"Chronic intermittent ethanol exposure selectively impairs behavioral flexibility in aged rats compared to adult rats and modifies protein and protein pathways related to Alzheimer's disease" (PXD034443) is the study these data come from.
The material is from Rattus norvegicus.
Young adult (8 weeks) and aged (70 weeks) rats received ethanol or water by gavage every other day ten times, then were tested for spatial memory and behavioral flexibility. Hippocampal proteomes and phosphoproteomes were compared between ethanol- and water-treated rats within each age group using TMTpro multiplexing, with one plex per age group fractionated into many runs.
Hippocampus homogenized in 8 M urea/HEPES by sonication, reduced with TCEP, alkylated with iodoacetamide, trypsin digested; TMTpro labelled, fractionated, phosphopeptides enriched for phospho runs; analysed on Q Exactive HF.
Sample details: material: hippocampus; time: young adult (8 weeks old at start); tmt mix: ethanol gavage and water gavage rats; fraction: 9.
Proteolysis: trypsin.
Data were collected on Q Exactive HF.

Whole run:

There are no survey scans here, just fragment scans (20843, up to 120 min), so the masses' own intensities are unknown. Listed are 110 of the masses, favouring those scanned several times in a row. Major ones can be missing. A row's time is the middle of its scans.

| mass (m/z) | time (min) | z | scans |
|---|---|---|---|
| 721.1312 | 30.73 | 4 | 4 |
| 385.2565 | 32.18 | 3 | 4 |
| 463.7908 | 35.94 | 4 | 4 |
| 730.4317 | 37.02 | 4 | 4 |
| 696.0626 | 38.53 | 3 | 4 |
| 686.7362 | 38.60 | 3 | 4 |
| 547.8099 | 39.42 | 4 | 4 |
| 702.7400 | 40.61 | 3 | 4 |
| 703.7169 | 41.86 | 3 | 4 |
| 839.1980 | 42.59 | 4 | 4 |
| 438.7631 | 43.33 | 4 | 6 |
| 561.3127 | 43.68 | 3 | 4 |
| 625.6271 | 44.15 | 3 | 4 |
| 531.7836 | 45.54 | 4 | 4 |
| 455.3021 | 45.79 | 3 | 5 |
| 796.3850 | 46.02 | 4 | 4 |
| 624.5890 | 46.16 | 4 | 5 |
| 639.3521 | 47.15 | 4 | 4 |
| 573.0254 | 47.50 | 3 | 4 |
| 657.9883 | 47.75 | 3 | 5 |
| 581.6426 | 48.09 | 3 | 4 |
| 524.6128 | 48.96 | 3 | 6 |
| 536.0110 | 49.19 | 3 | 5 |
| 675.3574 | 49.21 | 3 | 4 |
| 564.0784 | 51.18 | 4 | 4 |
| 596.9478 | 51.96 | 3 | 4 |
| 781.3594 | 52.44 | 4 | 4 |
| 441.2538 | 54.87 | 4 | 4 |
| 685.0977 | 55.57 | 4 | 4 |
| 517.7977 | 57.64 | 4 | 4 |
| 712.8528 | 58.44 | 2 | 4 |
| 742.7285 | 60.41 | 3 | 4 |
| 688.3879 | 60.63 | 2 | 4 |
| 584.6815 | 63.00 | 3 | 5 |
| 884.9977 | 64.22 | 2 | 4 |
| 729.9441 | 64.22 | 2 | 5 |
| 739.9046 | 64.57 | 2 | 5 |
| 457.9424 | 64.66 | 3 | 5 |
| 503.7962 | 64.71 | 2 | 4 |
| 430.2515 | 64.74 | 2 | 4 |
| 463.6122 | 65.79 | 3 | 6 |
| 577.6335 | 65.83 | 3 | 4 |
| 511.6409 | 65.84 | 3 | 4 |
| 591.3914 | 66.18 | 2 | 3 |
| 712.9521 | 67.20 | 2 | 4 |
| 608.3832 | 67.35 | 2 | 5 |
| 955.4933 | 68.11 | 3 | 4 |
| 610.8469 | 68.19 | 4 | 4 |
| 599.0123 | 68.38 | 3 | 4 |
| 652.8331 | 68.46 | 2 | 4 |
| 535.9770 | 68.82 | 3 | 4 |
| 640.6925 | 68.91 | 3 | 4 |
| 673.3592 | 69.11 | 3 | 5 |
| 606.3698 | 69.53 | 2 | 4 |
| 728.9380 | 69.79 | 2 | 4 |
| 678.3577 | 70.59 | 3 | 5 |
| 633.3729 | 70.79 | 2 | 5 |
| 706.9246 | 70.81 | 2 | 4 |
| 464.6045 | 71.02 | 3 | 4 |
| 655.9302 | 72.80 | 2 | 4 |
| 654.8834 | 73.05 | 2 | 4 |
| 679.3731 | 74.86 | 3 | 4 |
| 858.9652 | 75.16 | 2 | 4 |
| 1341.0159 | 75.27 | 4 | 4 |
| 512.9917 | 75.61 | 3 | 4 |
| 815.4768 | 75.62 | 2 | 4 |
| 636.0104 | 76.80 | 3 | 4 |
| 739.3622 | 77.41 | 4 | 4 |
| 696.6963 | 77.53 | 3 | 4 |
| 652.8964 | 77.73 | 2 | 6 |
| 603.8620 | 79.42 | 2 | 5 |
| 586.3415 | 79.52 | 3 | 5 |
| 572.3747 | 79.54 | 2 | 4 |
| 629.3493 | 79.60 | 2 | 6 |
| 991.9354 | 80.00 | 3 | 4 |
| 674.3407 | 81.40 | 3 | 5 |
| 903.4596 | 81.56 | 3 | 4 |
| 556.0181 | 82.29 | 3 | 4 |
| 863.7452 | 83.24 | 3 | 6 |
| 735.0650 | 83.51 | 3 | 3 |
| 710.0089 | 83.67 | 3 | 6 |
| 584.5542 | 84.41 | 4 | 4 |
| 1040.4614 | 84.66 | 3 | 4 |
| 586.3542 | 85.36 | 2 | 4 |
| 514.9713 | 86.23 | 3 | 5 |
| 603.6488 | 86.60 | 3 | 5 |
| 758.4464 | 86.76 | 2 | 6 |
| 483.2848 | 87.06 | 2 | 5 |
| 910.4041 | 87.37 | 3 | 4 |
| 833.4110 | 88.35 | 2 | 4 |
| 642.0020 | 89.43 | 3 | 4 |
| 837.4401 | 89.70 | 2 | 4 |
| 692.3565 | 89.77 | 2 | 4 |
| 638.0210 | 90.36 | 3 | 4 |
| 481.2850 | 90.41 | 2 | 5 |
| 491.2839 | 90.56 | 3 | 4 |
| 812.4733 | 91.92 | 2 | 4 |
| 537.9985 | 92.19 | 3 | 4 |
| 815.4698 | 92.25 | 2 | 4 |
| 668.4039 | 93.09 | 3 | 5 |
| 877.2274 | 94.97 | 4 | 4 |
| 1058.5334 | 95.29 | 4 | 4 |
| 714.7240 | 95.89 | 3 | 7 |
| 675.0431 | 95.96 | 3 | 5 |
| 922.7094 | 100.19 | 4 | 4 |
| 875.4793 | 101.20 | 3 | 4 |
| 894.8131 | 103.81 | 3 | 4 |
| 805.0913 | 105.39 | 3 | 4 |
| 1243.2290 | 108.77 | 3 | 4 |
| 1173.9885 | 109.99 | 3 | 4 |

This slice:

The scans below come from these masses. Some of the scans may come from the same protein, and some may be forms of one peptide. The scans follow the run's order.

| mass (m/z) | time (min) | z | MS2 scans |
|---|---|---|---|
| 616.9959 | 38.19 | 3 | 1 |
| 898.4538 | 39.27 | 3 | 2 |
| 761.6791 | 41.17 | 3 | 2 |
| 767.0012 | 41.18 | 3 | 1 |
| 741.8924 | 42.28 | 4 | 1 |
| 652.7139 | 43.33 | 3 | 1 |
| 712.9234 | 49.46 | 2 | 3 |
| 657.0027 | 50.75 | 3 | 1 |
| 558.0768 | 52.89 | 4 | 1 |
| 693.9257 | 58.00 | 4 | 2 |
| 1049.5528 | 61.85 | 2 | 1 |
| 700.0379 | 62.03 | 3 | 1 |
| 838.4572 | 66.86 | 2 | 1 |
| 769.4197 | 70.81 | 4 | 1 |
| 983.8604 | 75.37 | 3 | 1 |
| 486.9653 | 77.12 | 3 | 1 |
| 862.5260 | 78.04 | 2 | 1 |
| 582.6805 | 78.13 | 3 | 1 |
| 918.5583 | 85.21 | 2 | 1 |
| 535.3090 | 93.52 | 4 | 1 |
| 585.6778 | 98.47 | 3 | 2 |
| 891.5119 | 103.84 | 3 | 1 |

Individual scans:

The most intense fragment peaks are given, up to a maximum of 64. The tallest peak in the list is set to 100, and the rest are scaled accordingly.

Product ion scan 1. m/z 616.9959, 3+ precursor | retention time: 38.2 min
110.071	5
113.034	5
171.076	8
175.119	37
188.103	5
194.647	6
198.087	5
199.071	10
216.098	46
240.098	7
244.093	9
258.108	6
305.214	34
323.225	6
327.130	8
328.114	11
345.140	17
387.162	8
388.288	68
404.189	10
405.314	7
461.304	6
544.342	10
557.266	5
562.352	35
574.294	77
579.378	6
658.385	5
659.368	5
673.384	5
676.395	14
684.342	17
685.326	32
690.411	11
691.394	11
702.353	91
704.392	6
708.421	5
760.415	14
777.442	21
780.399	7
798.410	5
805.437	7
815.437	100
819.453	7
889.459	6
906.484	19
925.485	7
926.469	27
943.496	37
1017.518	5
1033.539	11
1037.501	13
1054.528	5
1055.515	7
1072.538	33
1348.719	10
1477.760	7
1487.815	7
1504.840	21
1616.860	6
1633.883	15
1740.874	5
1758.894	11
Explained peaks: 175.119 [y1] | 404.189 [y3] | 574.294 [y5] | 702.353 [y6] | 815.437 [y7] | 943.496 [y8] | 1072.538 [y9] | 1504.840 [y10] | 1633.883 [y11] | 216.098 [b2] | 345.140 [b3] | 777.442 [b4] | 906.484 [b5] | 387.162 [y3-NH3] | 557.266 [y5-NH3] | 684.342 [y6-H2O] | 685.326 [y6-NH3] | 798.410 [y7-NH3] | 925.485 [y8-H2O] | 926.469 [y8-NH3] | 1054.528 [y9-H2O] | 1055.515 [y9-NH3] | 1487.815 [y10-NH3] | 1616.860 [y11-NH3] | 198.087 [b2-H2O] | 199.071 [b2-NH3] | 327.130 [b3-H2O] | 328.114 [b3-NH3] | 760.415 [b4-NH3] | 889.459 [b5-NH3] | 1017.518 [b6-NH3] | 188.103 [a2] | 240.098 [int EQ-H2O] | 244.093 [int NE] | 258.108 [int EQ] | 544.342 [int EK(tmtpro)-H2O] | 562.352 [int EK(tmtpro)] | 658.385 [int NEK(tmtpro)-H2O] | 673.384 [int EK(tmtpro)E-H2O] | 676.395 [int NEK(tmtpro)] | 690.411 [int K(tmtpro)EQ] | 691.394 [int EK(tmtpro)E] | 805.437 [int NEK(tmtpro)E] | 819.453 [int EK(tmtpro)EQ] | 305.214 [cleaved tag]
Rank 1: TNEK(tmtpro)EQLQGLNDR, probability 99%

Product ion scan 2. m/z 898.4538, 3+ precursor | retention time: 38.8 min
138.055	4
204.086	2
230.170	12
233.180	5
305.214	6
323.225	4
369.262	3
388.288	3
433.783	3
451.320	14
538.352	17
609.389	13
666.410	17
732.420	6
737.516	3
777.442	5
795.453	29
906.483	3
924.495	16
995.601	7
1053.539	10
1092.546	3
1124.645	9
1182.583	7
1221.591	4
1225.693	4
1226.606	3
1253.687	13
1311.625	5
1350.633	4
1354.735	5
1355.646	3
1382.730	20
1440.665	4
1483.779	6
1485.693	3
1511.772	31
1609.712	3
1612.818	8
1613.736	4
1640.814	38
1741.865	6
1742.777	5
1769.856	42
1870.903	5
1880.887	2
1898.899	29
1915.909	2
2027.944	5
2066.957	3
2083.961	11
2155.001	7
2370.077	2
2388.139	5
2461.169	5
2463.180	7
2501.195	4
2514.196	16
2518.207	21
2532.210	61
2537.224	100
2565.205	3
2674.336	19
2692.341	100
Explained peaks: 451.320 [y1] | 538.352 [y2] | 609.389 [y3] | 666.410 [y4] | 795.453 [y5] | 924.495 [y6] | 1053.539 [y7] | 1182.583 [y8] | 1311.625 [y9] | 1440.665 [y10] | 737.516 [b1] | 369.262 [b1^2] | 433.783 [b2^2] | 995.601 [b3] | 1124.645 [b4] | 1253.687 [b5] | 1382.730 [b6] | 1511.772 [b7] | 1640.814 [b8] | 1769.856 [b9] | 1898.899 [b10] | 2027.944 [b11] | 777.442 [y5-H2O] | 906.483 [y6-H2O] | 1880.887 [b10-H2O] | 2066.957 [b12-H2O] | 1225.693 [a5] | 1354.735 [a6] | 1483.779 [a7] | 1612.818 [a8] | 1741.865 [a9] | 1870.903 [a10] | 305.214 [cleaved tag]
Rank 1: (tmtpro)-K(tmtpro)EEEEEEEEEEGASK(tmtpro), probability 99%

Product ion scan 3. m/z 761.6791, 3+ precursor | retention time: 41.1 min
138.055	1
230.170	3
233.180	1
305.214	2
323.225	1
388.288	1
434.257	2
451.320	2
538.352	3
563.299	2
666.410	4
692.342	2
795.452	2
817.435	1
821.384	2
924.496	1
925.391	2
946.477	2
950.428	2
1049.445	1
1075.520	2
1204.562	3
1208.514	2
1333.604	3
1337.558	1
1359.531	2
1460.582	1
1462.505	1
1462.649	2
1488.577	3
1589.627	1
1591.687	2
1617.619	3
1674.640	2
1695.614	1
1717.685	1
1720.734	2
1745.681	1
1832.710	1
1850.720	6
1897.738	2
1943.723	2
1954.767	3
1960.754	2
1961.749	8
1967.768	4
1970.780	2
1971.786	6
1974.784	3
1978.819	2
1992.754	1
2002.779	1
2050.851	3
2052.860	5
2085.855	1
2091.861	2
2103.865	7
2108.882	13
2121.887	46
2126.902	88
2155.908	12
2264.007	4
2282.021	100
Explained peaks: none
Rank 1: none found

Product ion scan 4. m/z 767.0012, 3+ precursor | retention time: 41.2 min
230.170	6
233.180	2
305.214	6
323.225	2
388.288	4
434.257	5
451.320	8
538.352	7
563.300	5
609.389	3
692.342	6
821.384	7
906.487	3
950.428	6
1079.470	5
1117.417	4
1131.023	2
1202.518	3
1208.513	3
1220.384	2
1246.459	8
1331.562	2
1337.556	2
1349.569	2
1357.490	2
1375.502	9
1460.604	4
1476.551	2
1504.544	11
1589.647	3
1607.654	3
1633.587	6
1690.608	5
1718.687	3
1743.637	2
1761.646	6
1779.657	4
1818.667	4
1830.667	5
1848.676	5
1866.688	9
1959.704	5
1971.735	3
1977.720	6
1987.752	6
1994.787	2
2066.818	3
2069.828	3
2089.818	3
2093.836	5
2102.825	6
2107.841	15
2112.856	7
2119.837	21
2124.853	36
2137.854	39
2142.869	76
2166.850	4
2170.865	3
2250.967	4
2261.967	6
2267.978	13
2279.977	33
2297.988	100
Compared with scan 2, this peptide measures about 394.36 Da lighter. Shared peaks include that scan's y1, y2 and y3. Shifted by that mass: scan 2's b10 to 1504.544 (b9 here), b11 to 1633.587 (b10 here).
Explained peaks: 451.320 [y1] | 538.352 [y2] | 609.389 [y3] | 1349.569 [y9] | 1607.654 [y11] | 434.257 [b1] | 563.300 [b2] | 692.342 [b3] | 821.384 [b4] | 950.428 [b5] | 1079.470 [b6] | 1208.513 [b7] | 1337.556 [b8] | 1504.544 [b9] | 1633.587 [b10] | 1690.608 [b11] | 1761.646 [b12] | 1848.676 [b13] | 1202.518 [y8-H2O] | 1331.562 [y9-H2O] | 1460.604 [y10-H2O] | 1589.647 [y11-H2O] | 1718.687 [y12-H2O] | 1743.637 [b12-H2O] | 1830.667 [b13-H2O] | 1476.551 [a9] | 305.214 [cleaved tag]
Rank 1: (tmtpro)-EEEEEEEEEEGASK(tmtpro) plus a calcium ion in place of two protons (+37.947 Da), site not determined, probability 90%

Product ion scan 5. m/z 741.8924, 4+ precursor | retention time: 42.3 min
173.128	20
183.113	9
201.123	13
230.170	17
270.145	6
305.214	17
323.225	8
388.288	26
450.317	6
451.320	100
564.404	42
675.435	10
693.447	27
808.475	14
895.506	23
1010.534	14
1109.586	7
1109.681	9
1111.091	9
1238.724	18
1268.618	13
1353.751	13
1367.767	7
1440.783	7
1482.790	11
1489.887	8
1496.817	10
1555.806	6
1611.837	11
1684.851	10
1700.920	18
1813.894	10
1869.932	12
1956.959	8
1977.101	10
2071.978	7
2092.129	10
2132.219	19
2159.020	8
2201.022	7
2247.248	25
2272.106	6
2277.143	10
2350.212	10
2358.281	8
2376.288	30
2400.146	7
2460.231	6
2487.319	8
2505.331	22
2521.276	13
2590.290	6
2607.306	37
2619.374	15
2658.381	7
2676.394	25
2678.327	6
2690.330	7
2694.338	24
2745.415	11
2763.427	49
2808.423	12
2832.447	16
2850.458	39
Explained peaks: 451.320 [y1] | 564.404 [y2] | 693.447 [y3] | 808.475 [y4] | 895.506 [y5] | 1010.534 [y6] | 1268.618 [y8] | 1700.920 [y9] | 201.123 [b2] | 2272.106 [b15] | 675.435 [y3-H2O] | 183.113 [b2-H2O] | 270.145 [b3-H2O] | 173.128 [a2] | 1109.681 [int EDK(tmtpro)K(tmtpro)] | 305.214 [cleaved tag]
Rank 1: LSSGNEEDK(tmtpro)K(tmtpro)EEDSDEIK(tmtpro), probability 99%

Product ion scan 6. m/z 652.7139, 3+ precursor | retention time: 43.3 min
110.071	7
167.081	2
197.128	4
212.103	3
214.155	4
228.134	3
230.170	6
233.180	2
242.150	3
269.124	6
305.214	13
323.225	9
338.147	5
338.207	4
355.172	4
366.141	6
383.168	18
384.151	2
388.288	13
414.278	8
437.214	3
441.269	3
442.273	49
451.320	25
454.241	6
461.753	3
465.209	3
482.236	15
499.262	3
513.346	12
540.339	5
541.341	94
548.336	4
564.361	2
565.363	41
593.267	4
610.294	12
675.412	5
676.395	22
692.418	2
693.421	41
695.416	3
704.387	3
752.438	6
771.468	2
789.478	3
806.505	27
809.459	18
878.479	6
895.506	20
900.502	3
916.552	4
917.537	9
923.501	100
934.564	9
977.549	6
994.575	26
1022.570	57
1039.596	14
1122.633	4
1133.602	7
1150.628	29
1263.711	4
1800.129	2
Explained peaks: 451.320 [y1] | 565.363 [y2] | 693.421 [y3] | 806.505 [y4] | 934.564 [y5] | 442.273 [b1] | 541.341 [b2] | 695.416 [b4] | 752.438 [b5] | 809.459 [b6] | 923.501 [b7] | 1022.570 [b8] | 1150.628 [b9] | 1263.711 [b10] | 548.336 [y2-NH3] | 675.412 [y3-H2O] | 676.395 [y3-NH3] | 789.478 [y4-NH3] | 917.537 [y5-NH3] | 1133.602 [b9-NH3] | 414.278 [a1] | 513.346 [a2] | 895.506 [a7] | 994.575 [a8] | 1122.633 [a9] | 197.128 [int VP] | 212.103 [int PGG] | 214.155 [int QI-CO] | 228.134 [int VQ] | 242.150 [int QI] | 269.124 [int PGGG] | 383.168 [int PGGGN] | 482.236 [int PGGGNV] | 110.071 [imm. H] | 305.214 [cleaved tag]
Rank 1: (tmtpro)-HVPGGGNVQIQNK(tmtpro), probability 99%

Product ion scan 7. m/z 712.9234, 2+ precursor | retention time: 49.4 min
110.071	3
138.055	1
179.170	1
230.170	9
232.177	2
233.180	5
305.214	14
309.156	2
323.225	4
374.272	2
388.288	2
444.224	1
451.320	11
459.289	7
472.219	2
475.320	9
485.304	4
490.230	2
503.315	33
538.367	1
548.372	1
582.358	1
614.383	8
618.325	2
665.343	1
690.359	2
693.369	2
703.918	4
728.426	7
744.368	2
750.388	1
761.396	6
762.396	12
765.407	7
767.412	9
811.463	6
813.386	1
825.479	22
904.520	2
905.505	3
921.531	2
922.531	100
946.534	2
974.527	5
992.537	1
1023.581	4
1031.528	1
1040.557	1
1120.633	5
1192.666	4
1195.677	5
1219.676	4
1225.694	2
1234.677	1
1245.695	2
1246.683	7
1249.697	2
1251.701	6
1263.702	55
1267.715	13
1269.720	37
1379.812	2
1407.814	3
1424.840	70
Explained peaks: none
Rank 1: no confident match

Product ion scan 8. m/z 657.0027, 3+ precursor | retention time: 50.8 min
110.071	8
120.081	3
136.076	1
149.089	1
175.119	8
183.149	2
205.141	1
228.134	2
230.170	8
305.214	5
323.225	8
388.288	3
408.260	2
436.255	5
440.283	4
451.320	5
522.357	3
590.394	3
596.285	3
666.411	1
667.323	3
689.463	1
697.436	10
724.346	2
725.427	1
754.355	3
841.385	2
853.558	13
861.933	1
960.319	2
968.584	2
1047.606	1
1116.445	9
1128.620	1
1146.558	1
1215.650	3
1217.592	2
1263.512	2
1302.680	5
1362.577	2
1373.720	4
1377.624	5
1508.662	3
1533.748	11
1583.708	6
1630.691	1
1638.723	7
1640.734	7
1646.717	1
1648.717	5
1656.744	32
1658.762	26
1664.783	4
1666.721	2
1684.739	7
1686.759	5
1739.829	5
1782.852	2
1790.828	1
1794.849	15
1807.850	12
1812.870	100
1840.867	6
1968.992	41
Explained peaks: 175.119 [y1] | 853.558 [y4] | 968.584 [y5] | 1128.620 [y6] | 1215.650 [y7] | 1302.680 [y8] | 1373.720 [y9] | 1533.748 [y10] | 436.255 [b1] | 596.285 [b2] | 667.323 [b3] | 754.355 [b4] | 841.385 [b5] | 1116.445 [b7] | 1263.512 [b8] | 1362.577 [b9] | 590.394 [y2-NH3] | 689.463 [y3-NH3] | 408.260 [a1] | 1968.992 [prec] | 120.081 [imm. F] | 305.214 [cleaved tag]
Rank 1: (tmtpro)-MC(cam)ASSC(cam)DFVK(tmtpro)R, probability 99%

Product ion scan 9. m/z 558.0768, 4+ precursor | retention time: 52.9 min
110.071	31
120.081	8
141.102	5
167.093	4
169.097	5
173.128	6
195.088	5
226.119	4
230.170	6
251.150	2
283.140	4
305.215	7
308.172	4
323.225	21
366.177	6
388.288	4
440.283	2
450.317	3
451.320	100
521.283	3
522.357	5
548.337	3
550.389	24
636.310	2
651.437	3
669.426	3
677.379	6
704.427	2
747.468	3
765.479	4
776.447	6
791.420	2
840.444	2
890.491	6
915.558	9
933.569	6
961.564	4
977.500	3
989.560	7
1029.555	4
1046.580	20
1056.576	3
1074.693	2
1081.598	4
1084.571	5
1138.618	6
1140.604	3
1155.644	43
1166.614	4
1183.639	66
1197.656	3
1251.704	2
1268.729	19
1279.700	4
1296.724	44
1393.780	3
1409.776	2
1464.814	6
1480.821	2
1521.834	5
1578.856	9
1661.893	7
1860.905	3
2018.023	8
Explained peaks: 451.320 [y1] | 550.389 [y2] | 651.437 [y3] | 765.479 [y5] | 933.569 [y7] | 548.337 [b3] | 776.447 [b5] | 890.491 [b6] | 989.560 [b7] | 1046.580 [b8] | 1183.639 [b9] | 1296.724 [b10] | 1393.780 [b11] | 1464.814 [b12] | 1521.834 [b13] | 1578.856 [b14] | 747.468 [y5-H2O] | 915.558 [y7-H2O] | 1029.555 [b8-NH3] | 1166.614 [b9-NH3] | 1279.700 [b10-NH3] | 1661.893 [b15-H2O] | 961.564 [a7] | 1155.644 [a9] | 1268.729 [a10] | 141.102 [int PA-CO] | 167.093 [int GH-CO] | 169.097 [int PA] | 195.088 [int GH] | 226.119 [int PAG] | 251.150 [int HL] | 283.140 [int PAGG] | 308.172 [int GHL] | 110.071 [imm. H] | 305.215 [cleaved tag]
Rank 1: (tmtpro)-VGSLDNVGHLPAGGTVK(tmtpro), probability 99%

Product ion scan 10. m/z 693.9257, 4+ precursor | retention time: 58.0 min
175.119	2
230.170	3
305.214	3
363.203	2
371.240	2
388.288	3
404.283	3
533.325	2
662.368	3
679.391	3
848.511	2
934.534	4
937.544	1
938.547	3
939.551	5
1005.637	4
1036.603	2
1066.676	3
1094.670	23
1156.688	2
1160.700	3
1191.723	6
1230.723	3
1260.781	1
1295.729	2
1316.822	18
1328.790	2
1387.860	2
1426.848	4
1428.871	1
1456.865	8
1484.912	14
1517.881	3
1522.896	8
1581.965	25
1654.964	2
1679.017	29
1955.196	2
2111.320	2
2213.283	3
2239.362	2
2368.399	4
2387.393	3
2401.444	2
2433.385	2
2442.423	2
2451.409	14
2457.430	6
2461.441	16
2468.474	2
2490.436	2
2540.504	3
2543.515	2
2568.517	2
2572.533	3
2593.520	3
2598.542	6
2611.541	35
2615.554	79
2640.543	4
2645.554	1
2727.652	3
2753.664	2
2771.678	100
Explained peaks: 175.119 [y1] | 371.240 [y3] | 1005.637 [y6] | 1316.822 [y9] | 1387.860 [y10] | 1484.912 [y11] | 1581.965 [y12] | 1679.017 [y13] | 2111.320 [y14] | 404.283 [b1] | 533.325 [b2] | 662.368 [b3] | 1094.670 [b4] | 1191.723 [b5] | 1456.865 [b8] | 1654.964 [b10] | 1066.676 [a4] | 1428.871 [a8] | 363.203 [int PPPA] | 305.214 [cleaved tag]
Rank 1: (tmtpro)-VEEK(tmtpro)PPPAPTITTK(tmtpro)PVR, probability 99%

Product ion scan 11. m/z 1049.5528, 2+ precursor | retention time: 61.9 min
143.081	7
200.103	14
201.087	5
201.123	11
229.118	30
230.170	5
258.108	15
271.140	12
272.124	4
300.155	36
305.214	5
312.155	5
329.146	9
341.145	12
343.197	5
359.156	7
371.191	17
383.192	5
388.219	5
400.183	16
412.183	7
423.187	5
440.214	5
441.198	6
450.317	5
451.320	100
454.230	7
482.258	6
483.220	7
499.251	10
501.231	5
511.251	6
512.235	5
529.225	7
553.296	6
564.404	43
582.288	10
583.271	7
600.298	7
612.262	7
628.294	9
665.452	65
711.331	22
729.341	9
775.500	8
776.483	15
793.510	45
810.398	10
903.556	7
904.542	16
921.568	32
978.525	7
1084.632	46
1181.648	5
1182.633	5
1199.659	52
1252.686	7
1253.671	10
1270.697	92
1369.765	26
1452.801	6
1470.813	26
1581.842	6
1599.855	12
Explained peaks: 451.320 [y1] | 564.404 [y2] | 665.452 [y3] | 793.510 [y4] | 921.568 [y5] | 1084.632 [y6] | 1199.659 [y7] | 1270.697 [y8] | 1369.765 [y9] | 1470.813 [y10] | 1599.855 [y11] | 229.118 [b2] | 300.155 [b3] | 371.191 [b4] | 499.251 [b5] | 628.294 [b6] | 729.341 [b7] | 775.500 [y4-H2O] | 776.483 [y4-NH3] | 903.556 [y5-H2O] | 904.542 [y5-NH3] | 1181.648 [y7-H2O] | 1182.633 [y7-NH3] | 1252.686 [y8-H2O] | 1253.671 [y8-NH3] | 1452.801 [y10-H2O] | 1581.842 [y11-H2O] | 711.331 [b7-H2O] | 810.398 [b8-H2O] | 201.123 [a2] | 343.197 [a4] | 600.298 [a6] | 143.081 [int AA] | 200.103 [int AQ] | 201.087 [int EA] | 258.108 [int QE] | 271.140 [int AAQ] | 272.124 [int EAA] | 329.146 [int AQE] | 341.145 [int QET-H2O] | 359.156 [int QET] | 400.183 [int EAAQ] | 305.214 [cleaved tag]
Rank 1: VEAAQETVADYQQTIK(tmtpro), probability 99%

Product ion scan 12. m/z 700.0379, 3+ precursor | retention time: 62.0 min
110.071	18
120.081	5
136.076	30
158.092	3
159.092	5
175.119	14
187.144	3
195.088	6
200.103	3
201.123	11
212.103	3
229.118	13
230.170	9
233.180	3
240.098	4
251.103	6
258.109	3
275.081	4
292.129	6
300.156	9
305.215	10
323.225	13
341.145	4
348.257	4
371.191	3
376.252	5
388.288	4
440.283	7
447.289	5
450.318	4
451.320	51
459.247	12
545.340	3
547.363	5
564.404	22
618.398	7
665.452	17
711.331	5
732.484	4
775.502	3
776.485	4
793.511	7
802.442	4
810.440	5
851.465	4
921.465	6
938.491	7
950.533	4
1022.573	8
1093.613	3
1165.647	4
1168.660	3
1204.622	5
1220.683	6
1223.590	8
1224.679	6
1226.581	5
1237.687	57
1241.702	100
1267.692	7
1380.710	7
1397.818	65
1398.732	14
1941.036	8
The same neutral mass as scan 11, in a different charge state and at about the same time. The peaks in common include that scan's b2, b3, b4, y1, y2, y3 and y4.
Explained peaks: 451.320 [y1] | 564.404 [y2] | 665.452 [y3] | 793.511 [y4] | 229.118 [b2] | 300.156 [b3] | 371.191 [b4] | 775.502 [y4-H2O] | 776.485 [y4-NH3] | 711.331 [b7-H2O] | 201.123 [a2] | 136.076 [imm. Y] | 305.215 [cleaved tag]
Rank 1: VEAAQETVADYQQTIK(tmtpro), probability 90%

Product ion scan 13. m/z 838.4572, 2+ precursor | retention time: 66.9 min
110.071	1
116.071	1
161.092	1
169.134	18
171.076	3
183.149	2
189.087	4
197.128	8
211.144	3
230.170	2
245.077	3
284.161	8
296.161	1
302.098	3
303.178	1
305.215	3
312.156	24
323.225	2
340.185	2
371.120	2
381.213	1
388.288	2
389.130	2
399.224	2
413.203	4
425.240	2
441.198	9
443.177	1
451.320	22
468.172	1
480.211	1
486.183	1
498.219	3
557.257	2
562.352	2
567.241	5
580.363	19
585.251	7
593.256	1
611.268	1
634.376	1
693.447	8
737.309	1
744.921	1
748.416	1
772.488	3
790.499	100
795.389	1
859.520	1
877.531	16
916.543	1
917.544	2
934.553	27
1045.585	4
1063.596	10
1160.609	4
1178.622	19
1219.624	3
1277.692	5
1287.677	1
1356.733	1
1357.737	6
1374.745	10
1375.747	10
Explained peaks: 451.320 [y1] | 580.363 [y2] | 693.447 [y3] | 790.499 [y4] | 877.531 [y5] | 934.553 [y6] | 1063.596 [y7] | 1178.622 [y8] | 1277.692 [y9] | 1374.745 [y10] | 189.087 [b2] | 399.224 [b4] | 562.352 [y2-H2O] | 772.488 [y4-H2O] | 859.520 [y5-H2O] | 916.543 [y6-H2O] | 1045.585 [y7-H2O] | 1160.609 [y8-H2O] | 1356.733 [y10-H2O] | 171.076 [b2-H2O] | 284.161 [b3-H2O] | 381.213 [b4-H2O] | 161.092 [a2] | 169.134 [int PV-CO] | 183.149 [int LP-CO] | 197.128 [int PV] | 211.144 [int LP] | 245.077 [int DE] | 302.098 [int DEG] | 312.156 [int PVD] | 340.185 [int PLE] | 389.130 [int DEGS] | 425.240 [int LPVD] | 441.198 [int PVDE] | 498.219 [int PVDEG] | 585.251 [int PVDEGS] | 305.215 [cleaved tag] | 917.544 [y6-H2O M+1] | 1375.747 [y10 M+1]
Rank 1: STLPVDEGSPLEK(tmtpro), probability 99%

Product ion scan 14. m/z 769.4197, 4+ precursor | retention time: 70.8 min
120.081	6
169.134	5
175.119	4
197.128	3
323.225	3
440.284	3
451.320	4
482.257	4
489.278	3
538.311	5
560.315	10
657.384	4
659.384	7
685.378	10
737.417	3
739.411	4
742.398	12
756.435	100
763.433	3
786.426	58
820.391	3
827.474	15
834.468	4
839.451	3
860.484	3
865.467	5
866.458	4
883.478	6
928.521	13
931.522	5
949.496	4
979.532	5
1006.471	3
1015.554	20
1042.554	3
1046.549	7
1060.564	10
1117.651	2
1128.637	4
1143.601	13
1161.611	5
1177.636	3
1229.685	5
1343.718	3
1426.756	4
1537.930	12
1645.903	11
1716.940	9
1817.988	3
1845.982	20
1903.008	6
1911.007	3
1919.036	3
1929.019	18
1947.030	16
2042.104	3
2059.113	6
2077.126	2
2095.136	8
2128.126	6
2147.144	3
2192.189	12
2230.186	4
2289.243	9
Explained peaks: 175.119 [y1] | 489.278 [y4] | 560.315 [y5] | 659.384 [y6] | 756.435 [y7] | 827.474 [y8] | 928.521 [y9] | 1015.554 [y10] | 1128.637 [y11] | 1229.685 [y12] | 1645.903 [b12] | 1716.940 [b13] | 1845.982 [b14] | 1947.030 [b15] | 2147.144 [b17] | 739.411 [y7-NH3] | 1929.019 [b15-H2O] | 2042.104 [b16-H2O] | 2230.186 [b18-H2O] | 1817.988 [a14] | 1919.036 [a15] | 169.134 [int PV-CO] | 197.128 [int PV] | 120.081 [imm. F]
Rank 1: (tmtpro)-RPLGNFTPPPTYAETLSTAPVASQVR, probability 90%

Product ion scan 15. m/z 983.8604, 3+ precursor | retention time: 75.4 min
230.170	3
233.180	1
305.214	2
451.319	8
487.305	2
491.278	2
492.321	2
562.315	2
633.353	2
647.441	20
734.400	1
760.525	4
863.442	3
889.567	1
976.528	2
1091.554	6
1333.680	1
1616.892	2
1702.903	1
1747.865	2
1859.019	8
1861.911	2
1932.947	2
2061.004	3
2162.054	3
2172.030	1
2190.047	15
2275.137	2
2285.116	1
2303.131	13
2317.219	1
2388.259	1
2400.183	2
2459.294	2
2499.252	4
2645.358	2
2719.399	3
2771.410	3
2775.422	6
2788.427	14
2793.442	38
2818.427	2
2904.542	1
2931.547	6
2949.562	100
Explained peaks: 451.319 [y1] | 647.441 [y3] | 760.525 [y4] | 889.567 [y5] | 1616.892 [y11] | 1859.019 [y13] | 2317.219 [y17] | 2388.259 [y18] | 2459.294 [y19] | 491.278 [b2] | 562.315 [b3] | 633.353 [b4] | 734.400 [b5] | 863.442 [b6] | 976.528 [b7] | 1091.554 [b8] | 1333.680 [b10] | 1747.865 [b13] | 1861.911 [b14] | 1932.947 [b15] | 2061.004 [b16] | 2190.047 [b17] | 2303.131 [b18] | 2400.183 [b19] | 2499.252 [b20] | 2172.030 [b17-H2O] | 2285.116 [b18-H2O] | 2162.054 [a17] | 2275.137 [a18] | 2949.562 [prec] | 305.214 [cleaved tag]
Rank 1: (tmtpro)-GEAATELDLEREENAQELPVK(tmtpro), probability 99%

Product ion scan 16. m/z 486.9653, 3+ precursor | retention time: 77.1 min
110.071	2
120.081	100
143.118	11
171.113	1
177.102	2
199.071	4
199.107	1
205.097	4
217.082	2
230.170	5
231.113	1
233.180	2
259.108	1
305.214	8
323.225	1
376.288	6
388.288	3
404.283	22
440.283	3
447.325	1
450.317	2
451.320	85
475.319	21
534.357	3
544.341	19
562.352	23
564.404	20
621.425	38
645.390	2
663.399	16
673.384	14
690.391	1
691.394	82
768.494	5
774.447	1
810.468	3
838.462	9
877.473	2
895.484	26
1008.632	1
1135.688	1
Explained peaks: 451.320 [y1] | 564.404 [y2] | 621.425 [y3] | 768.494 [y4] | 404.283 [b1] | 475.319 [b2] | 562.352 [b3] | 691.394 [b4] | 838.462 [b5] | 895.484 [b6] | 544.341 [b3-H2O] | 673.384 [b4-H2O] | 877.473 [b6-H2O] | 376.288 [a1] | 447.325 [a2] | 534.357 [a3] | 663.399 [a4] | 810.468 [a5] | 143.118 [int GL-CO] | 171.113 [int GL] | 177.102 [int FG-CO] | 199.071 [int SE-H2O] | 205.097 [int FG] | 217.082 [int SE] | 120.081 [imm. F] | 305.214 [cleaved tag]
Rank 1: (tmtpro)-VASEFGLK(tmtpro), probability 99%

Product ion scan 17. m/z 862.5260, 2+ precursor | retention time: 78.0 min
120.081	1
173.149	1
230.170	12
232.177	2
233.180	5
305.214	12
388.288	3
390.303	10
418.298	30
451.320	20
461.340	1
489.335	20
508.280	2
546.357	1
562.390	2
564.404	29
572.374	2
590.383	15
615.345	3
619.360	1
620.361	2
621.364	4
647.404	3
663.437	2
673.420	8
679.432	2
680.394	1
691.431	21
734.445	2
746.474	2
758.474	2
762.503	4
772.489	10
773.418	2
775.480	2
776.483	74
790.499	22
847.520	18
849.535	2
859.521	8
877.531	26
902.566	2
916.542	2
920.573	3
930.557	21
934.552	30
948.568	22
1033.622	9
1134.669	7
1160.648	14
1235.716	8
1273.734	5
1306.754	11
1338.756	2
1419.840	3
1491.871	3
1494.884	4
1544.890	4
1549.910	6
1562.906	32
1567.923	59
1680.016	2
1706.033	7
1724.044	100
Explained peaks: 451.320 [y1] | 564.404 [y2] | 679.432 [y3] | 776.483 [y4] | 847.520 [y5] | 934.552 [y6] | 1033.622 [y7] | 1134.669 [y8] | 1235.716 [y9] | 1306.754 [y10] | 418.298 [b1] | 489.335 [b2] | 590.383 [b3] | 691.431 [b4] | 790.499 [b5] | 877.531 [b6] | 948.568 [b7] | 1160.648 [b9] | 1273.734 [b10] | 758.474 [y4-H2O] | 916.542 [y6-H2O] | 572.374 [b3-H2O] | 673.420 [b4-H2O] | 772.489 [b5-H2O] | 859.521 [b6-H2O] | 930.557 [b7-H2O] | 390.303 [a1] | 461.340 [a2] | 562.390 [a3] | 663.437 [a4] | 762.503 [a5] | 849.535 [a6] | 920.573 [a7] | 1724.044 [prec] | 305.214 [cleaved tag]
Rank 1: (tmtpro)-LATTVSAPDLK(tmtpro), probability 99%

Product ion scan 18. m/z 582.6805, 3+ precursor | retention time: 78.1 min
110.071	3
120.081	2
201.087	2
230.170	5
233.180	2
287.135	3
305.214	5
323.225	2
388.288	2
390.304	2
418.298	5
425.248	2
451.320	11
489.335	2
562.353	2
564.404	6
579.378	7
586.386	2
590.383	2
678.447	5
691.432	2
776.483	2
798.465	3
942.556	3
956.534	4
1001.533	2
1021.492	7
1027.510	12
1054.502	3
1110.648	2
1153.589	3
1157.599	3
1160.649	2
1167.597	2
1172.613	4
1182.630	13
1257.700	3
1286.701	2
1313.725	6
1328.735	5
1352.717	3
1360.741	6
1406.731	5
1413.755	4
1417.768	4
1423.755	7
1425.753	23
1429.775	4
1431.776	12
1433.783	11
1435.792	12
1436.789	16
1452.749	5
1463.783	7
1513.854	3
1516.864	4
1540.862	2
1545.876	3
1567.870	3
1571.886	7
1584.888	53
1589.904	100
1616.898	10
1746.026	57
Explained peaks: 451.320 [y1] | 564.404 [y2] | 798.465 [y4] | 956.534 [y6] | 1257.700 [y9] | 1328.735 [y10] | 418.298 [b1] | 489.335 [b2] | 590.383 [b3] | 691.432 [b4] | 1182.630 [b9] | 390.304 [a1] | 1746.026 [prec] | 305.214 [cleaved tag]
Rank 1: (tmtpro)-LATTVSAPDLK(tmtpro) plus a sodium ion in place of a proton (+21.982 Da), site not determined, probability 40%; or another sequence or form, probability 60%

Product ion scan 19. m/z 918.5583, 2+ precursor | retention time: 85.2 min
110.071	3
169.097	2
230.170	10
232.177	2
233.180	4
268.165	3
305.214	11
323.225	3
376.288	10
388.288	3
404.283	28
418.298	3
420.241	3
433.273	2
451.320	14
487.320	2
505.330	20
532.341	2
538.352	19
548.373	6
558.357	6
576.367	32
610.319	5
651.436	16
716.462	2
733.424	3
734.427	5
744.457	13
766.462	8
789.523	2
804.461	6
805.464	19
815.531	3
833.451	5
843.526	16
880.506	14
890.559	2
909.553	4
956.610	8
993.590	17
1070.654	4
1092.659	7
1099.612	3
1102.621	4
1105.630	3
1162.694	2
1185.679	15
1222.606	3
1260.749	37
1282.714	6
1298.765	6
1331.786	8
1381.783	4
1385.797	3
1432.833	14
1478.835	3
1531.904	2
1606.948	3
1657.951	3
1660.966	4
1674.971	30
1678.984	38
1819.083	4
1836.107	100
Explained peaks: 451.320 [y1] | 538.352 [y2] | 651.436 [y3] | 766.462 [y4] | 880.506 [y5] | 993.590 [y6] | 1092.659 [y7] | 1260.749 [y9] | 1331.786 [y10] | 1432.833 [y11] | 404.283 [b1] | 505.330 [b2] | 576.367 [b3] | 744.457 [b5] | 843.526 [b6] | 956.610 [b7] | 1070.654 [b8] | 1185.679 [b9] | 1298.765 [b10] | 1385.797 [b11] | 487.320 [b2-H2O] | 558.357 [b3-H2O] | 376.288 [a1] | 548.373 [a3] | 716.462 [a5] | 815.531 [a6] | 909.553 [prec-H2O^2] | 1836.107 [prec] | 169.097 [int AP] | 268.165 [int PAV] | 610.319 [int PAVLND] | 305.214 [cleaved tag]
Rank 1: (tmtpro)-VTAPAVLNDISK(tmtpro), probability 99%

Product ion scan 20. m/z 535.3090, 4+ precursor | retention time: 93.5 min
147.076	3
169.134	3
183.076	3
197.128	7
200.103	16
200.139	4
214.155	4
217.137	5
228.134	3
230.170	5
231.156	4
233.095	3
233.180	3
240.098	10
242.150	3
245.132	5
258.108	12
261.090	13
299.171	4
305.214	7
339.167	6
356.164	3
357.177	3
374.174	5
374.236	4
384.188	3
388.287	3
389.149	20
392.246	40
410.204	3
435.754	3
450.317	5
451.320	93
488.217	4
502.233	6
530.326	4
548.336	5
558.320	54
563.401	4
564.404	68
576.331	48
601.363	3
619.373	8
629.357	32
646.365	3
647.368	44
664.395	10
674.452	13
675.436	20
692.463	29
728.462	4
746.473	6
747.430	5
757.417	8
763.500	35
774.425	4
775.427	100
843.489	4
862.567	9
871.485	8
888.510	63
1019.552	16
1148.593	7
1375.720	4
Explained peaks: 451.320 [y1] | 564.404 [y2] | 692.463 [y3] | 763.500 [y4] | 862.567 [y5] | 392.246 [b1] | 576.331 [b3] | 647.368 [b4] | 775.427 [b5] | 888.510 [b6] | 1019.552 [b7] | 1148.593 [b8] | 1375.720 [b10] | 674.452 [y3-H2O] | 675.436 [y3-NH3] | 746.473 [y4-NH3] | 558.320 [b3-H2O] | 629.357 [b4-H2O] | 757.417 [b5-H2O] | 871.485 [b6-NH3] | 548.336 [a3] | 619.373 [a4] | 747.430 [a5] | 200.103 [int AQ] | 200.139 [int QV-CO] | 214.155 [int QL-CO] | 217.137 [int LM-CO] | 228.134 [int QV] | 233.095 [int ME-CO] | 240.098 [int EQ-H2O] | 242.150 [int QL] | 245.132 [int LM] | 258.108 [int EQ] | 261.090 [int ME] | 299.171 [int QVA] | 339.167 [int EQV-H2O] | 356.164 [int LME-H2O] | 357.177 [int EQV] | 374.174 [int LME] | 384.188 [int PSAQ] | 389.149 [int MEQ] | 488.217 [int MEQV] | 502.233 [int QLME] | 305.214 [cleaved tag]
Rank 1: (tmtpro)-SPSAQLMEQVAQLK(tmtpro), probability 99%

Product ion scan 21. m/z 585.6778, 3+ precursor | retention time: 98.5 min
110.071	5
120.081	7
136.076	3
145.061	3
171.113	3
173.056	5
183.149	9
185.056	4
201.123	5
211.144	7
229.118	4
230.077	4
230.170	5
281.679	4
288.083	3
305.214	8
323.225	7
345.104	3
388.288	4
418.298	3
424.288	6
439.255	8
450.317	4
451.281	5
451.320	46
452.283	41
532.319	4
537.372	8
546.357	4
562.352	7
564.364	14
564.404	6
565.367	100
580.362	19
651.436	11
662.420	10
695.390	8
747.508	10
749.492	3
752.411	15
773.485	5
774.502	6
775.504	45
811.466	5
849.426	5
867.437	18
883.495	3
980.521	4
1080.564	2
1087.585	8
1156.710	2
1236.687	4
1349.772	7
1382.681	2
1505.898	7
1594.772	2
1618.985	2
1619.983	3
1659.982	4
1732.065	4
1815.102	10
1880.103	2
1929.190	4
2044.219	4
Explained peaks: 451.320 [y1] | 580.362 [y2] | 695.390 [y3] | 752.411 [y4] | 867.437 [y5] | 980.521 [y6] | 452.283 [b1] | 565.367 [b2] | 662.420 [b3] | 775.504 [b4] | 562.352 [y2-H2O] | 281.679 [y2-H2O^2] | 849.426 [y5-H2O] | 424.288 [a1] | 537.372 [a2] | 747.508 [a4] | 145.061 [int DG-CO] | 173.056 [int DG] | 183.149 [int IP-CO] | 201.123 [int LD-CO] | 211.144 [int IP] | 229.118 [int LD] | 288.083 [int DGD] | 439.255 [int PLLD] | 120.081 [imm. F] | 305.214 [cleaved tag]
Rank 1: (tmtpro)-FIPLLDGDEK(tmtpro), probability 99%

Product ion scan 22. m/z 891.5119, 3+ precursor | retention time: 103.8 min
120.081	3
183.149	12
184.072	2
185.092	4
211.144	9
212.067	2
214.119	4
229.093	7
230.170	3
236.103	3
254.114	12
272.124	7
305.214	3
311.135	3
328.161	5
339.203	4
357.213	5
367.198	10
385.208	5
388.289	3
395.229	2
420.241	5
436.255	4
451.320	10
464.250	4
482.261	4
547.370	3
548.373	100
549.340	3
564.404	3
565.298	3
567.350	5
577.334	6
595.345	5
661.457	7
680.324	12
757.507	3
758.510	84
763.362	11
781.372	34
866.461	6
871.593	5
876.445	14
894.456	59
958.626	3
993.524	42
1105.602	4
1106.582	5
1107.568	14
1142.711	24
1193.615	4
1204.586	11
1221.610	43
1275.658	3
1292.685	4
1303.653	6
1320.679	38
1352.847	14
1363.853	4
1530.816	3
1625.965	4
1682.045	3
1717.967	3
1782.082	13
Explained peaks: 451.320 [y1] | 548.373 [y2] | 661.457 [y3] | 758.510 [y4] | 871.593 [y5] | 958.626 [y6] | 1142.711 [y8] | 1352.847 [y10] | 436.255 [b1] | 565.298 [b2] | 680.324 [b3] | 781.372 [b4] | 894.456 [b5] | 993.524 [b6] | 1107.568 [b7] | 1221.610 [b8] | 1320.679 [b9] | 1530.816 [b11] | 763.362 [b4-H2O] | 876.445 [b5-H2O] | 1204.586 [b8-NH3] | 1303.653 [b9-NH3] | 866.461 [a5] | 1193.615 [a8] | 1292.685 [a9] | 183.149 [int PL-CO] | 185.092 [int PS] | 211.144 [int PL] | 214.119 [int VN] | 229.093 [int NN] | 254.114 [int PSS-H2O] | 272.124 [int PSS] | 328.161 [int VNN] | 385.208 [int LPSS] | 395.229 [int PLPS] | 482.261 [int PLPSS] | 595.345 [int PLPSSL] | 305.214 [cleaved tag]
Rank 1: (tmtpro)-MEDTLVNNVPLPSSLPLPK(tmtpro), probability 99%

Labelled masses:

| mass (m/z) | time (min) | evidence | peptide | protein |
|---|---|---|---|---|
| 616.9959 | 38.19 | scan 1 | TNEK(tmtpro)EQLQGLNDR | Ina |
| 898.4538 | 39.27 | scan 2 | (tmtpro)-K(tmtpro)EEEEEEEEEEGASK(tmtpro) | Ina |
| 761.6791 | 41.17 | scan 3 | not assigned | - |
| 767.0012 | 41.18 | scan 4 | (tmtpro)-EEEEEEEEEEGASK(tmtpro) and a calcium ion in place of two protons (+37.947 Da), position not fixed by the fragments | Ina |
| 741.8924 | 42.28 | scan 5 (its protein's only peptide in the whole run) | LSSGNEEDK(tmtpro)K(tmtpro)EEDSDEIK(tmtpro) | Chordc1 (rests on one peptide) |
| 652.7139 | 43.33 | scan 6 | (tmtpro)-HVPGGGNVQIQNK(tmtpro) | a variant or close relative of Map4 |
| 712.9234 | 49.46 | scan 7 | not assigned | - |
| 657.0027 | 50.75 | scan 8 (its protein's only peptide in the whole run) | (tmtpro)-MC(cam)ASSC(cam)DFVK(tmtpro)R | Ly6h (rests on one peptide) |
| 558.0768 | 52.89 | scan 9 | (tmtpro)-VGSLDNVGHLPAGGTVK(tmtpro) | Map4 |
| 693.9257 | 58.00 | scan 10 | (tmtpro)-VEEK(tmtpro)PPPAPTITTK(tmtpro)PVR | Prrc2c |
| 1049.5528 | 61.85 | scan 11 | VEAAQETVADYQQTIK(tmtpro) | Dctn1 |
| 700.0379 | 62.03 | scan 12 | VEAAQETVADYQQTIK(tmtpro) | Dctn1 |
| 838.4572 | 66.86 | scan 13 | STLPVDEGSPLEK(tmtpro) | Map4 |
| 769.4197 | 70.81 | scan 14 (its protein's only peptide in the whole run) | (tmtpro)-RPLGNFTPPPTYAETLSTAPVASQVR | Synpo (rests on one peptide) |
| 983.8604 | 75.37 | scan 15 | (tmtpro)-GEAATELDLEREENAQELPVK(tmtpro) | Slk |
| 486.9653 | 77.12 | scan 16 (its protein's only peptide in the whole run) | (tmtpro)-VASEFGLK(tmtpro) | Cth (rests on one peptide) |
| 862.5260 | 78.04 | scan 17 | (tmtpro)-LATTVSAPDLK(tmtpro) | Map4 |
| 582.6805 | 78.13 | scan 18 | (tmtpro)-LATTVSAPDLK(tmtpro) + a sodium ion in place of a proton (+21.982 Da) (site open) (only a guess) | Map4, if the peptide is right |
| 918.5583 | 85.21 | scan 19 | (tmtpro)-VTAPAVLNDISK(tmtpro) | Prrc2c |
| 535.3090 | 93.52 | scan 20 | (tmtpro)-SPSAQLMEQVAQLK(tmtpro) | Dctn1 |
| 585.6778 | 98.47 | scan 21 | (tmtpro)-FIPLLDGDEK(tmtpro) | Map4 |
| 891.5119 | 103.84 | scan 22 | (tmtpro)-MEDTLVNNVPLPSSLPLPK(tmtpro) | Prrc2c |

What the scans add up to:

- Scans 1, 2 and 4: 3 peptides of Alpha-internexin (Ina, P23565). These scans cover residues 92-104 and 448-462 of its 505 residues.
- Scans 6, 9, 13, 17 and 21: 5 peptides of Microtubule-associated protein 4 (Map4, Q5M7W5) or of its close relatives. Scan 18 may belong here too.
- Scans 10, 19 and 22: 3 peptides of Proline-rich coiled-coil 2C (Prrc2c, A0ABK0LXS5). These scans cover residues 1960-1971, 2172-2190 and 2832-2848 of its 2864 residues.
- Scans 11, 12 and 20: 2 peptides of Dynactin subunit 1 (Dctn1, P28023). These scans cover residues 502-517 and 1182-1195 of its 1280 residues.